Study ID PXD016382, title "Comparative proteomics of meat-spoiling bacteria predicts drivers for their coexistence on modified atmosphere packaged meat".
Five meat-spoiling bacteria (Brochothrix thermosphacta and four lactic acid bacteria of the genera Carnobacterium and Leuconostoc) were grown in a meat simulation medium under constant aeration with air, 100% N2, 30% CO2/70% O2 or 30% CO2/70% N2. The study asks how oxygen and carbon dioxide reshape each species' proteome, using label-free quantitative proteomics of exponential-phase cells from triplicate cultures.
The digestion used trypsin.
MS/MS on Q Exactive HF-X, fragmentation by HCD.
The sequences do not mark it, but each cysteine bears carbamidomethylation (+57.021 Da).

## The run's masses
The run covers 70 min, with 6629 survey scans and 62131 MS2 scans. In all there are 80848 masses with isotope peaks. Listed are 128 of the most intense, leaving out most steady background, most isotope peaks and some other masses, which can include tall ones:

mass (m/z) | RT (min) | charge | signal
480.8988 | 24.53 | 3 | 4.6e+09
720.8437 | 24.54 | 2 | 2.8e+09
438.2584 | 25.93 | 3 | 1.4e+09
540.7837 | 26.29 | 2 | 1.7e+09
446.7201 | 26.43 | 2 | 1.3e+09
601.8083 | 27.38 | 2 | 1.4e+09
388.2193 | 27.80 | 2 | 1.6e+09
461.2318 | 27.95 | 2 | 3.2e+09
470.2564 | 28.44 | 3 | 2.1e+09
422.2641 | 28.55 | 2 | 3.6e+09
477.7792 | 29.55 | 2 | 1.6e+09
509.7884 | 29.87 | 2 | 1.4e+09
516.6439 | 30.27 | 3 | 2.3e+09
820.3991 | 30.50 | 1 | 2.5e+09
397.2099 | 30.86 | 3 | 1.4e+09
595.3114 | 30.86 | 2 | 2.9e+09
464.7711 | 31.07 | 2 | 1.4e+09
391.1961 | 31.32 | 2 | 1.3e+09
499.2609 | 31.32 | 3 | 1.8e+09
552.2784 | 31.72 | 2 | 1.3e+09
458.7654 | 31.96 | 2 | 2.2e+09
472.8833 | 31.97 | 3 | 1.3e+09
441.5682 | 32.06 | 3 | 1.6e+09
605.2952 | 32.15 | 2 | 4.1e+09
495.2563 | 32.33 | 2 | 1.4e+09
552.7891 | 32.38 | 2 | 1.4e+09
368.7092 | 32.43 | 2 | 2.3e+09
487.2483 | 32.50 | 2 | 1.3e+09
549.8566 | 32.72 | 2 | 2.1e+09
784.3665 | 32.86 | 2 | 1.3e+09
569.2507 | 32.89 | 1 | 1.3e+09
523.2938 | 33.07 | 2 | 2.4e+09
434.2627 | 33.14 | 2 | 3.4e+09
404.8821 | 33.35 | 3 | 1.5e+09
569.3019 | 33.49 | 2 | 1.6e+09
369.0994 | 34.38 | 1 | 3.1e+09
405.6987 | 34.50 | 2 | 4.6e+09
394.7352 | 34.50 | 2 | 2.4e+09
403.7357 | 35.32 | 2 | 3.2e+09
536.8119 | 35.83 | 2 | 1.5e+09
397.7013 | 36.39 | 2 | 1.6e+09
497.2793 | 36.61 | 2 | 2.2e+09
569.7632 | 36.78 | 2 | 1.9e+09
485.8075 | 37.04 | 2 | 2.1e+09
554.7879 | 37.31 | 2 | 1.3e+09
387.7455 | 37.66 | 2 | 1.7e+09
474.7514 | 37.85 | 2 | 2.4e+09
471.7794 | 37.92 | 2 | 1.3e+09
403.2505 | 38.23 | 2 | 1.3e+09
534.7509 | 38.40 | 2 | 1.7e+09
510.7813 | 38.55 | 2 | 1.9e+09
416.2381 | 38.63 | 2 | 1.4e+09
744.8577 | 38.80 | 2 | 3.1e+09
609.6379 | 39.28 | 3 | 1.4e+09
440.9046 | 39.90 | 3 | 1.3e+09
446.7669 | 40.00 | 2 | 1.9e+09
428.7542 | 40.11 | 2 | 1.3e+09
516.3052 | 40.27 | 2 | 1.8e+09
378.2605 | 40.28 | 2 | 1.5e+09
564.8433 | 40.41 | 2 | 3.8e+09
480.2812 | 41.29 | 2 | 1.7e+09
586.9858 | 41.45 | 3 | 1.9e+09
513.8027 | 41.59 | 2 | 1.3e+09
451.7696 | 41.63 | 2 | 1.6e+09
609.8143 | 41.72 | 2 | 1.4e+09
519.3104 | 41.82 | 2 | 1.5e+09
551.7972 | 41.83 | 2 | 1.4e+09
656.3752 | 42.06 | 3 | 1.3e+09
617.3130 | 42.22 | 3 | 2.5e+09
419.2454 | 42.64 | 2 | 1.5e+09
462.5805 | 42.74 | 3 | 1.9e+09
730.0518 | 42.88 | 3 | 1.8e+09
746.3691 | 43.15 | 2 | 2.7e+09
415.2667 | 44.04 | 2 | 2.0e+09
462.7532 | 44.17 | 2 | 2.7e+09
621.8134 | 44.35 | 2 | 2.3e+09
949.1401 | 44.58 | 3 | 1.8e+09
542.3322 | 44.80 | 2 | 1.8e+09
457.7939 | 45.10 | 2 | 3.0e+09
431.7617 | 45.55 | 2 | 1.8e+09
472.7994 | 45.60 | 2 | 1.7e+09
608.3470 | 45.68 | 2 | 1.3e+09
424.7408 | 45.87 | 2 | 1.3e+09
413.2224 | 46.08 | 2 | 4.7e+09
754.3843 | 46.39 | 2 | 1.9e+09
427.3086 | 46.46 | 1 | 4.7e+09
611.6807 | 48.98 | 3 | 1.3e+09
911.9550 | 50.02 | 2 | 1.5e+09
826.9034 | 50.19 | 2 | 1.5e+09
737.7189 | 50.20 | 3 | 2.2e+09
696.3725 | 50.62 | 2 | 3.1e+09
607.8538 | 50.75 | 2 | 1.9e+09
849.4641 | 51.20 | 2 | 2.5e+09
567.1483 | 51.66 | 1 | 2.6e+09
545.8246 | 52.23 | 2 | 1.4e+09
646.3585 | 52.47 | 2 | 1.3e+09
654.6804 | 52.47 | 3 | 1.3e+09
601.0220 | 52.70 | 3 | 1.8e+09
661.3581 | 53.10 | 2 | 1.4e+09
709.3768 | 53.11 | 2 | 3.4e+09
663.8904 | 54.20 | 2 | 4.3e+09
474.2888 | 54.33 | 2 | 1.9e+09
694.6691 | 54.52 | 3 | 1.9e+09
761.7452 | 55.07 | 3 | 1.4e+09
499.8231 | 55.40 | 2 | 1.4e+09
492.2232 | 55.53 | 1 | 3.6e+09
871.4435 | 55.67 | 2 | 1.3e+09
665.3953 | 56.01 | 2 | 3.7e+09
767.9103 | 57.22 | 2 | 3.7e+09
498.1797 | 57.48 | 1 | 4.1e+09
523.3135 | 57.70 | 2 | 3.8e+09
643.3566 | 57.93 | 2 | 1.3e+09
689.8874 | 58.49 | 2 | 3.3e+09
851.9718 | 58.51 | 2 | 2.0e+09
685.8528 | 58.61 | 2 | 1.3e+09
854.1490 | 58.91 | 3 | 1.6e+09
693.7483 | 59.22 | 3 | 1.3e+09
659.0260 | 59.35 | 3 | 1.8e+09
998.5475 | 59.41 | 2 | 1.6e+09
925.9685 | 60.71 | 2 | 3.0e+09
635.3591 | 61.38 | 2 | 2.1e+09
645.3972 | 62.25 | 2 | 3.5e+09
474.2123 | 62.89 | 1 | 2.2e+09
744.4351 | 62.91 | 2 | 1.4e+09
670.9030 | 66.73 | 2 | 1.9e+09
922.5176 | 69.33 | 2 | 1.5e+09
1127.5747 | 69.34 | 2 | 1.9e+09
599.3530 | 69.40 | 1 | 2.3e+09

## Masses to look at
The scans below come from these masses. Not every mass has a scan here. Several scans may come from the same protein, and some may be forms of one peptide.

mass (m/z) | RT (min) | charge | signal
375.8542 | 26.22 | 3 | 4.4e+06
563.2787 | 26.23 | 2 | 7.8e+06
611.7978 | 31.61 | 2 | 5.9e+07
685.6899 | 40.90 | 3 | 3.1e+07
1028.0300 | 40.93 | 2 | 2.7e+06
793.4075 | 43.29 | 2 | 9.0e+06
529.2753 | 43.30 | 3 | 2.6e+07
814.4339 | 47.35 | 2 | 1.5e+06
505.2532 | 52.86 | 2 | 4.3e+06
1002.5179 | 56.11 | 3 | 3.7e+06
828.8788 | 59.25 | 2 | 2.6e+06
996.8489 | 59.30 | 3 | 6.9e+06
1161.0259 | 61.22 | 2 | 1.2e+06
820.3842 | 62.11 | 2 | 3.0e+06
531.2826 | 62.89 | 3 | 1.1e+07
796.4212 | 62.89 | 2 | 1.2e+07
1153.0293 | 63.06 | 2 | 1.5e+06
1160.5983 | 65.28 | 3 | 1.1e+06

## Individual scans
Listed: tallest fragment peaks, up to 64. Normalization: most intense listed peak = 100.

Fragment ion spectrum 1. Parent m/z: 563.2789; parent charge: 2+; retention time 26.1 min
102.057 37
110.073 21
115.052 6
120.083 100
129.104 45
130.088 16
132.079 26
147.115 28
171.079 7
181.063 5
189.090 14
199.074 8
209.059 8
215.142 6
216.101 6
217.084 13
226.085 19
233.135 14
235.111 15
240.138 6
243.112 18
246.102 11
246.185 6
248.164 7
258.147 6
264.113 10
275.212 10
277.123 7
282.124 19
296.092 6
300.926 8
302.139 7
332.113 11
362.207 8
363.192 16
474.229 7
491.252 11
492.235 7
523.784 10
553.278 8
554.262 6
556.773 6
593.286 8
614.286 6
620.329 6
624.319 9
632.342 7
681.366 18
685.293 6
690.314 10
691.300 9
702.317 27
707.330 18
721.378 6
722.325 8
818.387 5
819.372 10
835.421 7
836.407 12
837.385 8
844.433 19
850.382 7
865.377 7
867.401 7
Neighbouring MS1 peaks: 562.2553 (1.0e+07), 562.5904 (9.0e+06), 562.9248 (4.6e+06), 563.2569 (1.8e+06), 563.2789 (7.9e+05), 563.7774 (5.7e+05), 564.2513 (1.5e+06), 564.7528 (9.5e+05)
Interpretation: GSHYGYVNTK (confidence 95%)
From: Glutathione biosynthesis bifunctional protein GshAB (gshAB, A0AAW9KDN7)
Labelled peaks: 110.073 = H immonium; 129.104 = y1-H2O; 130.088 = y1-NH3; 147.115 = y1; 248.164 = y2; 264.113 = b3-H2O; 282.124 = b3; 362.207 = y3; 491.252 = y8(2+); 681.366 = y6; 844.433 = y7

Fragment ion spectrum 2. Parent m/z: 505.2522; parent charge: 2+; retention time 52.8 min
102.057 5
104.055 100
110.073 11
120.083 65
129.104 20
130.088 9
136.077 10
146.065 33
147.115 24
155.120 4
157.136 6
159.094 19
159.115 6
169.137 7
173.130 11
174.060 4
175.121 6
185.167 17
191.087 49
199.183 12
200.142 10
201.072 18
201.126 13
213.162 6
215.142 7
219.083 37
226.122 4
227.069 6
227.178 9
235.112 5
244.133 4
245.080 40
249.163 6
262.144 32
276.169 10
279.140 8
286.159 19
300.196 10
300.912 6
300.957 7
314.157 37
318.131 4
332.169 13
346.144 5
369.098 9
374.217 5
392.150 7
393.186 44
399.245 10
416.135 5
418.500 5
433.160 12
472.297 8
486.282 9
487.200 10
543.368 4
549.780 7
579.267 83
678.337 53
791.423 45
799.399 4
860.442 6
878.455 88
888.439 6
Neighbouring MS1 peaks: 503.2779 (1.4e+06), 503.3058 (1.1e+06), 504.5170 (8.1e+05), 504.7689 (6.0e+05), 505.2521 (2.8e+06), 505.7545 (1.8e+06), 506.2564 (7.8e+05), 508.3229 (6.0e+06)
Interpretation: MSLVWMDK (confidence 99%)
From: Glutathione biosynthesis bifunctional protein GshAB (gshAB, A0AAW9KDN7)
Labelled peaks: 104.055 = M immonium; 129.104 = y1-H2O; 130.088 = y1-NH3; 147.115 = y1; 159.094 = W immonium; 173.130 = int. SL-CO; 185.167 = int. LV-CO; 191.087 = a2; 201.072 = b2-H2O; 201.126 = int. SL; 213.162 = int. LV; 219.083 = b2; 244.133 = y2-H2O; 262.144 = y2; 286.159 = int. VW; 300.196 = int. SLV; 314.157 = b3-H2O; 318.131 = int. WM; 332.169 = b3; 393.186 = y3; 399.245 = int. LVW; 433.160 = int. WMD; 579.267 = y4; 678.337 = y5; 791.423 = y6; 860.442 = y7-H2O; 878.455 = y7

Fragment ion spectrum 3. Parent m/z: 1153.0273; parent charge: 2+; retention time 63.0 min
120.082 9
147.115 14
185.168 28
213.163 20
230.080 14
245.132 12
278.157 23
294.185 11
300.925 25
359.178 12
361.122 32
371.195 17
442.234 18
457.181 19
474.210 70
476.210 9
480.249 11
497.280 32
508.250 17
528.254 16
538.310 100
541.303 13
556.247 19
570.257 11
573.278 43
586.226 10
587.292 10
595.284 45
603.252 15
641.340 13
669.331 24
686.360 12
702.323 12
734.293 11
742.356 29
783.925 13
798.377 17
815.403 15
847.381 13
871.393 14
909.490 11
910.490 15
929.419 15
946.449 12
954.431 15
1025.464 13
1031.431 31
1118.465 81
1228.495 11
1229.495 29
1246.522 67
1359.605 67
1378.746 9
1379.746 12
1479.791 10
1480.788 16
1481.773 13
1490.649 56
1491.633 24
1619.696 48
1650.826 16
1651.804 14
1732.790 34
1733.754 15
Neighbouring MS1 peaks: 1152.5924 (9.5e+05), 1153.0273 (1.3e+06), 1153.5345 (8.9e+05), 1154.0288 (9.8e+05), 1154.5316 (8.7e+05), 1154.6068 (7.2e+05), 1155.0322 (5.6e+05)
Interpretation: LVDNMLEMLQSCEFSTEMK (confidence 99%)
From: Glutathione biosynthesis bifunctional protein GshAB (gshAB, A0AAW9KDN7)
Labelled peaks: 120.082 = F immonium; 147.115 = y1; 185.168 = a2; 213.163 = b2; 230.080 = int. DN; 278.157 = y2; 359.178 = int. NML; 361.122 = int. DNM; 442.234 = b4; 474.210 = int. DNML; 508.250 = y4; 556.247 = b5-NH3; 573.278 = b5; 595.284 = y5; 669.331 = b6-NH3; 686.360 = b6; 742.356 = y6; 798.377 = b7-NH3; 815.403 = b7; 871.393 = y7; 929.419 = b8-NH3; 946.449 = b8; 1031.431 = y8; 1118.465 = y9; 1229.495 = y10-NH3; 1246.522 = y10; 1359.605 = y11; 1490.649 = y12; 1619.696 = y13; 1732.790 = y14

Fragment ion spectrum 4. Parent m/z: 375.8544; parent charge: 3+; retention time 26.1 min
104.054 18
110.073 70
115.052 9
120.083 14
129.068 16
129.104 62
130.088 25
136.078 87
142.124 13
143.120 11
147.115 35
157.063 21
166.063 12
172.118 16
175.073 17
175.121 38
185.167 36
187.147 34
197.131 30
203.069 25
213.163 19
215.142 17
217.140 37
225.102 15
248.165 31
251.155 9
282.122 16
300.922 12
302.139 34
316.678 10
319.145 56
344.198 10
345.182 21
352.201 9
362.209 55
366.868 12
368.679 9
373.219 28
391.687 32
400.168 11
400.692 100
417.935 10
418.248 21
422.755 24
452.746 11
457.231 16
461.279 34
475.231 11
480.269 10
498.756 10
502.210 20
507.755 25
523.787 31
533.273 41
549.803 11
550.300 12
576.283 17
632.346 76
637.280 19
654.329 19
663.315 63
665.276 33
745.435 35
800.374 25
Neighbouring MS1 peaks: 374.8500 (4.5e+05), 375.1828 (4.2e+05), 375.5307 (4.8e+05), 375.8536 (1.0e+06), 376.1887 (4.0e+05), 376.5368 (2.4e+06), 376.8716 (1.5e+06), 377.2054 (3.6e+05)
The same neutral mass as scan 1, at another charge and at about the same time. The peaks in common include scan 1's b3, y1, y2 and y3.
Interpretation: GSHYGYVNTK (confidence 95%)
From: Glutathione biosynthesis bifunctional protein GshAB (gshAB, A0AAW9KDN7)
Labelled peaks: 110.073 = H immonium; 129.104 = y1-H2O; 130.088 = y1-NH3; 136.078 = Y immonium; 147.115 = y1; 248.165 = y2; 282.122 = b3; 344.198 = y3-H2O; 345.182 = y3-NH3; 362.209 = y3; 461.279 = y4; 502.210 = b5; 637.280 = a6; 665.276 = b6
Likely interfering peptide: LTIHSTEGNR, charge 3, m/z 376.54; its peaks: 175.121 = y1; 215.142 = b2; 475.231 = y4; 576.283 = y5; 663.315 = y6; 800.374 = y7

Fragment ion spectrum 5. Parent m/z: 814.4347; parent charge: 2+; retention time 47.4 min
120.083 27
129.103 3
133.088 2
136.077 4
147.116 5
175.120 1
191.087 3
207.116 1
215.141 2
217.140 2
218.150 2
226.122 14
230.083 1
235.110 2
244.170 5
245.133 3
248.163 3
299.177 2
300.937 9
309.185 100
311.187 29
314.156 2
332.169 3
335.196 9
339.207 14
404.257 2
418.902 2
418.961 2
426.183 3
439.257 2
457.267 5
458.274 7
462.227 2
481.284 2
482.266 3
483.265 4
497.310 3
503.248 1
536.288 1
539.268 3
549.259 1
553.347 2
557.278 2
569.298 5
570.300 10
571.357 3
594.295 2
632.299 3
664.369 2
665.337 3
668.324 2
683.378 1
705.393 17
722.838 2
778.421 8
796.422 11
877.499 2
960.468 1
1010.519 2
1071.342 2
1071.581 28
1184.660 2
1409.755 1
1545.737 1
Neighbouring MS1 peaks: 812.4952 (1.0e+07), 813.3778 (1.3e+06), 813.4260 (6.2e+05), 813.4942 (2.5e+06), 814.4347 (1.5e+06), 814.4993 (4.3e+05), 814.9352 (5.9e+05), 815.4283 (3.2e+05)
Interpretation: SMPGALPEEAQISVAK (confidence 85%); something else (confidence 15%)
From: Glutathione biosynthesis bifunctional protein GshAB (gshAB, A0AAW9KDN7)
Labelled peaks: 129.103 = y1-H2O; 147.116 = y1; 191.087 = a2; 218.150 = y2; 404.257 = y4; 426.183 = b5-H2O; 536.288 = y10(2+); 539.268 = b6-H2O; 557.278 = b6; 705.393 = y14(2+); 1071.581 = y10; 1184.660 = y11; 1409.755 = y14

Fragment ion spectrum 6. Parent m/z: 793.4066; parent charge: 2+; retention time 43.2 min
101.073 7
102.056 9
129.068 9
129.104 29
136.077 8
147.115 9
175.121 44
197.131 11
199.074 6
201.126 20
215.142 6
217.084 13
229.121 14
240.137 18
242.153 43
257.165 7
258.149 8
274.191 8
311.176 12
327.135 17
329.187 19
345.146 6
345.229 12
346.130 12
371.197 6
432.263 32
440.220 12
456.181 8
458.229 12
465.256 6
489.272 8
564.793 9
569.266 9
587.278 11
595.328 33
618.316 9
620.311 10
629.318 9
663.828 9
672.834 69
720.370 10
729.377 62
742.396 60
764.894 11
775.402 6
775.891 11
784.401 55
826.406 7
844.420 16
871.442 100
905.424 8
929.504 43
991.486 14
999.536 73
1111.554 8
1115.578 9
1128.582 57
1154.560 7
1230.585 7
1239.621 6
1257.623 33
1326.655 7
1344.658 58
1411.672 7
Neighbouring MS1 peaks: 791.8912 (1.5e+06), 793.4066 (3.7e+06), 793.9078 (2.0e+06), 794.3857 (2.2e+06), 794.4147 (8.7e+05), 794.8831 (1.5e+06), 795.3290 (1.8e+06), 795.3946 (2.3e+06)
Interpretation: GALSEEKEFYSAVR (confidence 99%)
From: Glutathione biosynthesis bifunctional protein GshAB (gshAB, A0AAW9KDN7)
Labelled peaks: 101.073 = a2; 102.056 = E immonium; 129.068 = b2; 136.077 = Y immonium; 175.121 = y1; 199.074 = int. SE-H2O; 201.126 = int. LS; 217.084 = int. SE; 240.137 = int. EK-H2O; 242.153 = b3; 257.165 = y2-NH3; 258.149 = int. EK; 274.191 = y2; 311.176 = b4-H2O; 329.187 = b4; 345.229 = y3; 346.130 = int. SEE; 432.263 = y4; 440.220 = b5-H2O; 458.229 = b5; 564.793 = y9(2+); 569.266 = b6-H2O; 587.278 = b6; 595.328 = y5; 620.311 = y10-H2O(2+); 629.318 = y10(2+); 663.828 = y11-H2O(2+); 672.834 = y11(2+); 720.370 = y12-H2O(2+); 729.377 = y12(2+); 742.396 = y6; 764.894 = y13(2+); 784.401 = precursor-H2O(2+); 826.406 = b8-H2O; 844.420 = b8; 871.442 = y7; 991.486 = b9; 999.536 = y8; 1111.554 = y9-NH3; 1128.582 = y9; 1154.560 = b10; 1239.621 = y10-H2O; 1257.623 = y10; 1326.655 = y11-H2O; 1344.658 = y11
Likely interfering peptide: LDENGEPTLELNDK, charge 2, m/z 793.89; its peaks: 147.115 = y1; 229.121 = b2; 489.272 = y4; 618.316 = y5; 929.504 = y8; 1115.578 = y10

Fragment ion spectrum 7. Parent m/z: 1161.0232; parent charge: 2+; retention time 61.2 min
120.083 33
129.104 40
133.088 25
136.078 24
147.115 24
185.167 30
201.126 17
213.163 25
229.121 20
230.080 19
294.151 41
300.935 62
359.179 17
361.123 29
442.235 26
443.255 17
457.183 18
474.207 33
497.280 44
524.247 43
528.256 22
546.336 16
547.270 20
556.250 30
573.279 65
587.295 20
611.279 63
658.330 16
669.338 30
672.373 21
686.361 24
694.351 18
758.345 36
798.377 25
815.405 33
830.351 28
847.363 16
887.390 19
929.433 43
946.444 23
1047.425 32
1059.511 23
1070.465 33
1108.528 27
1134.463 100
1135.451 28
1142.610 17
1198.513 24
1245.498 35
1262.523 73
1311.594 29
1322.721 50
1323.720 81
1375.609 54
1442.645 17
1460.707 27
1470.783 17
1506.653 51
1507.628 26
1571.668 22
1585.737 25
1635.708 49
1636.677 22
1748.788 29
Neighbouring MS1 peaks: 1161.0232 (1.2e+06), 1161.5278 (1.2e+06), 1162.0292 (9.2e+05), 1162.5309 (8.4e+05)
Compared with scan 3, this peptide measures about 15.99 Da heavier. The peaks in common include scan 3's b2, b4, b5, b6, b7, b8 and y1. Shifted by that mass: that scan's y2 to 294.151, y4 to 524.247, y5 to 611.279, y6 to 758.345, y7 to 887.390.
Interpretation: LVDNMLEMLQSCEFSTEM[Oxidation]K (confidence 99%)
From: Glutathione biosynthesis bifunctional protein GshAB (gshAB, A0AAW9KDN7)
Labelled peaks: 120.083 = F immonium; 129.104 = y1-H2O; 147.115 = y1; 185.167 = a2; 213.163 = b2; 230.080 = int. DN; 294.151 = y2; 359.179 = int. NML; 361.123 = int. DNM; 442.235 = b4; 474.207 = int. DNML; 524.247 = y4; 556.250 = b5-NH3; 573.279 = b5; 611.279 = y5; 669.338 = b6-NH3; 686.361 = b6; 694.351 = y6-CH4SO; 758.345 = y6; 798.377 = b7-NH3; 815.405 = b7; 887.390 = y7; 929.433 = b8-NH3; 946.444 = b8; 1047.425 = y8; 1070.465 = y9-CH4SO; 1134.463 = y9; 1198.513 = y10-CH4SO; 1245.498 = y10-NH3; 1262.523 = y10; 1375.609 = y11; 1442.645 = y12-CH4SO; 1506.653 = y12; 1635.708 = y13; 1748.788 = y14

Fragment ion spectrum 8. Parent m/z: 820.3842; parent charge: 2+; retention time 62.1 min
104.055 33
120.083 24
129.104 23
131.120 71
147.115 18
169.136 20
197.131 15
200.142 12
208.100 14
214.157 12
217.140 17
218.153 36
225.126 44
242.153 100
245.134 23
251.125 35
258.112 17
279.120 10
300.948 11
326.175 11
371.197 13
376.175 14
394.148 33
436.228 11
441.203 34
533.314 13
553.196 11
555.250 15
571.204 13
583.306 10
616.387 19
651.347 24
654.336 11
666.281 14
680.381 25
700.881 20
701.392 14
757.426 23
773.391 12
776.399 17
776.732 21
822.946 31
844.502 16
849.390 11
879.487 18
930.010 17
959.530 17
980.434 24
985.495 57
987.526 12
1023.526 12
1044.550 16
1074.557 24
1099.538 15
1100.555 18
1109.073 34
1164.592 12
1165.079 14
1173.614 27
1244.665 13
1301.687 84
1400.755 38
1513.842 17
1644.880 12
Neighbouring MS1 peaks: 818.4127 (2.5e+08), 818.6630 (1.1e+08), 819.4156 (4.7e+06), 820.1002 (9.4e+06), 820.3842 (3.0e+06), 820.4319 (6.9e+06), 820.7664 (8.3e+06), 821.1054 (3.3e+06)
Interpretation: MFDFNPYAAFGMTK (confidence 90%)
From: Glutathione biosynthesis bifunctional protein GshAB (gshAB, A0AAW9KDN7)
Labelled peaks: 104.055 = M immonium; 120.083 = F immonium; 129.104 = y1-H2O; 147.115 = y1; 251.125 = a2; 279.120 = b2; 394.148 = b3; 436.228 = y4; 654.336 = y6; 985.495 = y9; 1099.538 = y10

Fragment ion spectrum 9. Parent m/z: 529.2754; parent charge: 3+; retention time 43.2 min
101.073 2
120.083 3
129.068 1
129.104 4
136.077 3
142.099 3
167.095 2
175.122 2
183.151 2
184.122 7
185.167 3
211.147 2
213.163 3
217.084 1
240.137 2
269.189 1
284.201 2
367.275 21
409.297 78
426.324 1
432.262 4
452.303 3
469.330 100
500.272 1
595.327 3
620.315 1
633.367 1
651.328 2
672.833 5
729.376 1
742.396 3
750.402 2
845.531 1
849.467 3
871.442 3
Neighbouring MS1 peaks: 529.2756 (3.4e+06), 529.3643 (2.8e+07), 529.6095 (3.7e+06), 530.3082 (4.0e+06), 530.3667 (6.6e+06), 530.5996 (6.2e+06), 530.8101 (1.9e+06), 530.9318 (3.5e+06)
The same neutral mass as scan 6, in a different charge state and at about the same time. Shared peaks include that scan's b2, y1, y4, y5, y6, y7, y11(2+) and y12(2+).
Interpretation: GALSEEKEFYSAVR (confidence 90%)
From: Glutathione biosynthesis bifunctional protein GshAB (gshAB, A0AAW9KDN7)
Labelled peaks: 101.073 = a2; 120.083 = F immonium; 129.068 = b2; 136.077 = Y immonium; 175.122 = y1; 432.262 = y4; 500.272 = y8(2+); 595.327 = y5; 620.315 = y10-H2O(2+); 672.833 = y11(2+); 729.376 = y12(2+); 742.396 = y6; 871.442 = y7

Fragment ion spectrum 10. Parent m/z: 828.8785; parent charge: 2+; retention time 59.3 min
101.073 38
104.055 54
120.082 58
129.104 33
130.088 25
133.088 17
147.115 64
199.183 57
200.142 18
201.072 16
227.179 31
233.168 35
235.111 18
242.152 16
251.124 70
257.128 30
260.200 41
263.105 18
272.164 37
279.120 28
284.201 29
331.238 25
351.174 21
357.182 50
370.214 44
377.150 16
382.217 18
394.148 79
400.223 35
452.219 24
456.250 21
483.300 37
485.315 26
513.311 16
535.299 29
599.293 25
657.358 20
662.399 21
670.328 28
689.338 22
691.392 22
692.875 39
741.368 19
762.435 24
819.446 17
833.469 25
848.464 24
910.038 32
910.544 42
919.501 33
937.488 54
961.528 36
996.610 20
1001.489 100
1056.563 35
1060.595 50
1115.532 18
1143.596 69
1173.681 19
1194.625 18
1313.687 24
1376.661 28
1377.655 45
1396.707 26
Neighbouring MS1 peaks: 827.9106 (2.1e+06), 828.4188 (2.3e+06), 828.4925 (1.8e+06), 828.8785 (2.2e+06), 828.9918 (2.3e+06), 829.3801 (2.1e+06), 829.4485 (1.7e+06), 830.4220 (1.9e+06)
Interpretation: MFDFNPYAAFGM[Oxidation]TK with an M+1 precursor (confidence 99%)
From: Glutathione biosynthesis bifunctional protein GshAB (gshAB, A0AAW9KDN7)
Labelled peaks: 104.055 = M immonium; 120.082 = F immonium; 129.104 = y1-H2O; 130.088 = y1-NH3; 147.115 = y1; 251.124 = a2; 279.120 = b2; 377.150 = int. DFN; 394.148 = b3; 452.219 = y4; 599.293 = y5; 670.328 = y6; 741.368 = y7; 937.488 = y9-CH4SO; 1001.489 = y9; 1115.532 = y10

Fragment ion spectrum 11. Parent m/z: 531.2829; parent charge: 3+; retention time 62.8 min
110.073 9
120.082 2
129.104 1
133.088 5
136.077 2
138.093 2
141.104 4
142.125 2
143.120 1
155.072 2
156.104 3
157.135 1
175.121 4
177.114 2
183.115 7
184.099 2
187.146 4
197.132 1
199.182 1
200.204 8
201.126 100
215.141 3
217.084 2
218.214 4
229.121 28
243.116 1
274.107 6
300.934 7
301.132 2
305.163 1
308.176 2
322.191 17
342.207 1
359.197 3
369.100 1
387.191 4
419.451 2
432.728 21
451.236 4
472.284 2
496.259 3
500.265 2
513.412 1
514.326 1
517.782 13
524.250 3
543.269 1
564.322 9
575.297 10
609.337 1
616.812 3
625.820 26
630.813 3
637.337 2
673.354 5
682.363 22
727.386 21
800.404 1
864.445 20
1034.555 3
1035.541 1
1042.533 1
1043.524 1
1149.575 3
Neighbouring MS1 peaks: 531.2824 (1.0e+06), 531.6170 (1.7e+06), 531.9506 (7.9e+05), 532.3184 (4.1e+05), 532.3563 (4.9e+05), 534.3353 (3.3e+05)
Interpretation: DLLTDGIHYLEFR (confidence 99%)
From: Glutathione biosynthesis bifunctional protein GshAB (gshAB, A0AAW9KDN7)
Labelled peaks: 110.073 = H immonium; 120.082 = F immonium; 136.077 = Y immonium; 175.121 = y1; 187.146 = int. LT-CO; 197.132 = int. LT-H2O; 201.126 = a2; 215.141 = int. LT; 217.084 = int. TD; 229.121 = b2; 274.107 = int. TDG; 301.132 = int. HY; 305.163 = y2-NH3; 308.176 = int. GIH; 322.191 = y2; 342.207 = b3; 387.191 = int. LTDG; 432.728 = y6(2+); 451.236 = y3; 517.782 = y8(2+); 564.322 = y4; 575.297 = y9(2+); 616.812 = y10-H2O(2+); 625.820 = y10(2+); 673.354 = y11-H2O(2+); 682.363 = y11(2+); 727.386 = y5; 864.445 = y6; 1034.555 = y8; 1149.575 = y9

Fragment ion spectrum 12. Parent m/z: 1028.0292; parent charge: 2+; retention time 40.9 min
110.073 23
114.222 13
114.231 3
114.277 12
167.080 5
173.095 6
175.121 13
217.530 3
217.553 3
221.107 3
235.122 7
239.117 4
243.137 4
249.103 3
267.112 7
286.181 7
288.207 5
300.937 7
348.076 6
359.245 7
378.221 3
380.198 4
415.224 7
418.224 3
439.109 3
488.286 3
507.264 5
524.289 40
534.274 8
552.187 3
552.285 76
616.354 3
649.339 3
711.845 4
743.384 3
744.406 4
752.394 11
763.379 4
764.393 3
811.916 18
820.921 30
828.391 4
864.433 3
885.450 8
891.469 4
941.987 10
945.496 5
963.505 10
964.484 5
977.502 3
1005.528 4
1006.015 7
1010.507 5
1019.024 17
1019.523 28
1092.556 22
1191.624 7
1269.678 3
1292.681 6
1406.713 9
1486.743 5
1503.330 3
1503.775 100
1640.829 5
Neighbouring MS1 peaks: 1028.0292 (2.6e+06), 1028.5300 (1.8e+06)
Interpretation: TALEHPNTVSNFQQEAIR (confidence 99%)
From: Glutathione biosynthesis bifunctional protein GshAB (gshAB, A0AAW9KDN7)
Labelled peaks: 110.073 = H immonium; 173.095 = b2; 175.121 = y1; 235.122 = int. HP; 239.117 = int. EH-CO; 243.137 = int. LE; 249.103 = int. EH-H2O; 267.112 = int. EH; 286.181 = b3; 288.207 = y2; 359.245 = y3; 380.198 = int. LEH; 415.224 = b4; 488.286 = y4; 524.289 = a5; 534.274 = b5-H2O; 552.285 = b5; 616.354 = y5; 649.339 = b6; 711.845 = b13-NH3(2+); 743.384 = y13-H2O(2+); 744.406 = y6; 752.394 = y13(2+); 763.379 = b7; 811.916 = y14-H2O(2+); 820.921 = y14(2+); 864.433 = b8; 885.450 = y15(2+); 891.469 = y7; 941.987 = y16(2+); 945.496 = b9-H2O; 963.505 = b9; 977.502 = y17(2+); 1005.528 = y8; 1019.024 = precursor-H2O(2+); 1019.523 = precursor-NH3(2+); 1092.556 = y9; 1191.624 = y10; 1292.681 = y11; 1406.713 = y12; 1486.743 = y13-NH3; 1503.775 = y13; 1640.829 = y14

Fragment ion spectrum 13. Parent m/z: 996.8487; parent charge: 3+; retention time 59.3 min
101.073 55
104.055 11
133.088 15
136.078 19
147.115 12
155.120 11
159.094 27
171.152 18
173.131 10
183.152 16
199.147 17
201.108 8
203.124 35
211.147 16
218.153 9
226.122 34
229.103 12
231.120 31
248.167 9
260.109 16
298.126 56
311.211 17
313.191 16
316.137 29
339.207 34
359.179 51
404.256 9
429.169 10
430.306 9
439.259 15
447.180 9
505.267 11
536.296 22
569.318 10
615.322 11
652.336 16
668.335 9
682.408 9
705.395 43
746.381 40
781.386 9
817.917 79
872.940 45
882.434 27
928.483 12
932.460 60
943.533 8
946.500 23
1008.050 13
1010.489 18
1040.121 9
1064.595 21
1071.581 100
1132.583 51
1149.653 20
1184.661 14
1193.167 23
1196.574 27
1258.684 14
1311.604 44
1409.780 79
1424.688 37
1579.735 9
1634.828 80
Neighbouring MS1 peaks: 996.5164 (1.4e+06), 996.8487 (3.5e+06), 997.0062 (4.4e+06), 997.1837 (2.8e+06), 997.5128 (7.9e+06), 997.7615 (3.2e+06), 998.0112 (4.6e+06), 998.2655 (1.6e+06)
Interpretation: SLPKDEYIWPMSMPGALPEEAQISVAK with an M+1 precursor (confidence 90%)
From: Glutathione biosynthesis bifunctional protein GshAB (gshAB, A0AAW9KDN7)
Labelled peaks: 101.073 = Q immonium; 104.055 = M immonium; 136.078 = Y immonium; 147.115 = y1; 159.094 = W immonium; 173.131 = a2; 218.153 = y2; 226.122 = int. PGA; 298.126 = int. PMS-H2O; 313.191 = int. AQI; 316.137 = int. PMS; 339.207 = int. PGAL; 404.256 = y4; 447.180 = int. PMSM; 536.296 = y10(2+); 615.322 = b10(2+); 652.336 = b6-H2O; 668.335 = int. PEEAQI; 705.395 = y14(2+); 746.381 = int. PKDEYI; 928.483 = y18(2+); 946.500 = b8; 1071.581 = y10; 1132.583 = b9; 1184.661 = y11; 1409.780 = y14

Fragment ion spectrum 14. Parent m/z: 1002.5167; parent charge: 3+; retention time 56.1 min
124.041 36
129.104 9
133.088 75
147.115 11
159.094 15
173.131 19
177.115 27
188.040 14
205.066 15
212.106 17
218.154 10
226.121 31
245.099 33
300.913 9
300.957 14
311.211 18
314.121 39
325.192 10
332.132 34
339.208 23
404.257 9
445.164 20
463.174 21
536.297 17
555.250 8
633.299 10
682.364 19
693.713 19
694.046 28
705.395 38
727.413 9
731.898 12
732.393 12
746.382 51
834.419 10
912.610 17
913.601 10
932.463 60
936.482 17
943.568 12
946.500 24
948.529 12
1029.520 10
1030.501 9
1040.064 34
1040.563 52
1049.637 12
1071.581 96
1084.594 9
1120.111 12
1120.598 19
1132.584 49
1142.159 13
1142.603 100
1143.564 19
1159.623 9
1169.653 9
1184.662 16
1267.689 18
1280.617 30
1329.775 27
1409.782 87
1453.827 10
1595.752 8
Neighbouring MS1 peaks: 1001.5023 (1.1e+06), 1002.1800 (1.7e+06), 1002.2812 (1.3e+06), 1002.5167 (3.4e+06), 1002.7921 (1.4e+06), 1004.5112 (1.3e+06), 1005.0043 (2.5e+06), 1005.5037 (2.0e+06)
Interpretation: SLPKDEYIWPMSM[Oxidation]PGALPEEAQISVAK with an M+2 precursor (confidence 50%); SLPKDEYIWPM[Oxidation]SMPGALPEEAQISVAK with an M+2 precursor (confidence 40%)
From: Glutathione biosynthesis bifunctional protein GshAB (gshAB, A0AAW9KDN7)
Labelled peaks under the best match: 129.104 = y1-H2O; 147.115 = y1; 159.094 = W immonium; 173.131 = a2; 218.154 = y2; 226.121 = int. PGA; 314.121 = int. SM[Oxidation]P-H2O; 332.132 = int. SM[Oxidation]P; 339.208 = int. PGAL; 404.257 = y4; 463.174 = int. PMSM[Oxidation]; 536.297 = y10(2+); 555.250 = int. PEEAQ; 633.299 = int. PKDEY; 705.395 = y14(2+); 746.382 = int. PKDEYI; 936.482 = y18(2+); 946.500 = b8; 1029.520 = y19(2+); 1071.581 = y10; 1132.584 = b9; 1184.662 = y11; 1280.617 = y23-H2O(2+); 1409.782 = y14

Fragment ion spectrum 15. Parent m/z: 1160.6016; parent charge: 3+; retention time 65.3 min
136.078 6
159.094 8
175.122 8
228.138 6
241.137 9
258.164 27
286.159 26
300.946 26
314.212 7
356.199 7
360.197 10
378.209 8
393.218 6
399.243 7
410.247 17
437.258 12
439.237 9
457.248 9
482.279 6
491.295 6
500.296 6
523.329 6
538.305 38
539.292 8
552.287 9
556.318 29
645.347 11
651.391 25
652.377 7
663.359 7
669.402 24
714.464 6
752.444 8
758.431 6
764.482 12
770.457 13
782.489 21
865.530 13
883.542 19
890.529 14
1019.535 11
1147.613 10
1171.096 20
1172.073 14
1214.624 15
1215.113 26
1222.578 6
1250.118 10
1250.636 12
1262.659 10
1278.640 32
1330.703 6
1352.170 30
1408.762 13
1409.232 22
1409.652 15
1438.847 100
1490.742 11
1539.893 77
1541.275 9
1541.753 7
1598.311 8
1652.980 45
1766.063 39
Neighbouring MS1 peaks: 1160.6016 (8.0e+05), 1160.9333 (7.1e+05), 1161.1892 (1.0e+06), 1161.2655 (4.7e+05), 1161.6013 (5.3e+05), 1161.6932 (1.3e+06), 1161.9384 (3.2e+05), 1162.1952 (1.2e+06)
Interpretation: WVLTYLFGASPTVASNFYQADQEPLKDYVR with an M+1 precursor (confidence 90%)
From: Glutathione biosynthesis bifunctional protein GshAB (gshAB, A0AAW9KDN7)
Labelled peaks: 136.078 = Y immonium; 159.094 = W immonium; 175.122 = y1; 258.164 = a2; 286.159 = b2; 314.212 = int. VLT; 360.197 = int. LTY-H2O; 378.209 = int. LTY; 399.243 = b3; 437.258 = y3; 482.279 = b4-H2O; 491.295 = int. LTYL; 500.296 = b4; 552.287 = y4; 645.347 = b5-H2O; 663.359 = b5; 758.431 = b6-H2O; 890.529 = y7; 1147.613 = y9; 1171.096 = y20(2+); 1214.624 = y21(2+); 1250.118 = y22(2+); 1262.659 = y10; 1278.640 = y23(2+); 1352.170 = y24(2+)

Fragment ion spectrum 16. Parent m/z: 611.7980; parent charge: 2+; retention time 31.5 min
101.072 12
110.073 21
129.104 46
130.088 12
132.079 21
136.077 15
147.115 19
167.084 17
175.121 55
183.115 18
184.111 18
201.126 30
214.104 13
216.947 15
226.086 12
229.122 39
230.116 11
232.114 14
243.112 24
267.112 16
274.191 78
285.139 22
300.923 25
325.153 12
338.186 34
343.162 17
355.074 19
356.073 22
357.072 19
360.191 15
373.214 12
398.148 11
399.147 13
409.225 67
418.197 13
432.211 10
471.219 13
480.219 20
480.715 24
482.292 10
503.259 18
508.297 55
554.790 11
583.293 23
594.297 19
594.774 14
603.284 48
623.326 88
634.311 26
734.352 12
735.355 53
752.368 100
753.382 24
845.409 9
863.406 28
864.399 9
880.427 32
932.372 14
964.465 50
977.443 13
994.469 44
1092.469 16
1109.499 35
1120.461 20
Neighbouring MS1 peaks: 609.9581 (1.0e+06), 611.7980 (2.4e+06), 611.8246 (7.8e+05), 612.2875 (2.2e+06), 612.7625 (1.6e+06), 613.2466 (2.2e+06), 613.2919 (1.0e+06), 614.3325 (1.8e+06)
Interpretation: LDNQEDVAYR (confidence 99%)
From: Glutathione biosynthesis bifunctional protein GshAB (gshAB, A0AAW9KDN7)
Labelled peaks: 101.072 = Q immonium; 136.077 = Y immonium; 175.121 = y1; 201.126 = a2; 229.122 = b2; 243.112 = int. NQ; 325.153 = b3-H2O; 338.186 = y2; 343.162 = b3; 409.225 = y3; 508.297 = y4; 603.284 = precursor-NH3(2+); 623.326 = y5; 734.352 = y6-H2O; 752.368 = y6; 863.406 = y7-NH3; 880.427 = y7; 977.443 = y8-NH3; 994.469 = y8; 1092.469 = y9-NH3; 1109.499 = y9

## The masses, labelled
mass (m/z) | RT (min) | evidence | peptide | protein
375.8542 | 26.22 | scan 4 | GSHYGYVNTK | gshAB
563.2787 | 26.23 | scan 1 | GSHYGYVNTK | gshAB
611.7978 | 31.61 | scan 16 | LDNQEDVAYR | gshAB
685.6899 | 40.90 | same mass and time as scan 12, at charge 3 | TALEHPNTVSNFQQEAIR | gshAB
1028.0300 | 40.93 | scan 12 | TALEHPNTVSNFQQEAIR | gshAB
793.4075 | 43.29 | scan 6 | GALSEEKEFYSAVR | gshAB
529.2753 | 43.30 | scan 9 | GALSEEKEFYSAVR | gshAB
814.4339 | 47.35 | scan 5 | SMPGALPEEAQISVAK | gshAB
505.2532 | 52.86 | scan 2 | MSLVWMDK | gshAB
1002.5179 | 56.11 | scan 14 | SLPKDEYIWPMSM[Oxidation]PGALPEEAQISVAK with an M+2 precursor (site uncertain) | gshAB
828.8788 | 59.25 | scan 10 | MFDFNPYAAFGM[Oxidation]TK with an M+1 precursor | gshAB
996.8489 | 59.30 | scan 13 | SLPKDEYIWPMSMPGALPEEAQISVAK with an M+1 precursor | gshAB
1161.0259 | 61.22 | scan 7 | LVDNMLEMLQSCEFSTEM[Oxidation]K | gshAB
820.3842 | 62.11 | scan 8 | MFDFNPYAAFGMTK | gshAB
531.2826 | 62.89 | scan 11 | DLLTDGIHYLEFR | gshAB
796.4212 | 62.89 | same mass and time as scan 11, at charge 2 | DLLTDGIHYLEFR | gshAB
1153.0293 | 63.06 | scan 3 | LVDNMLEMLQSCEFSTEMK | gshAB
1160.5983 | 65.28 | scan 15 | WVLTYLFGASPTVASNFYQADQEPLKDYVR with an M+1 precursor | gshAB

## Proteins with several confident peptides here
- Scans 1, 2, 3, 4, 5, 6, 7, 8, 9, 10, 11, 12, 13, 14, 15 and 16: 11 peptides of Glutathione biosynthesis bifunctional protein GshAB (gshAB, A0AAW9KDN7). These scans cover residues 91-127, 188-217, 221-230, 253-266, 275-301, 312-319 and 336-372 of its 758 residues.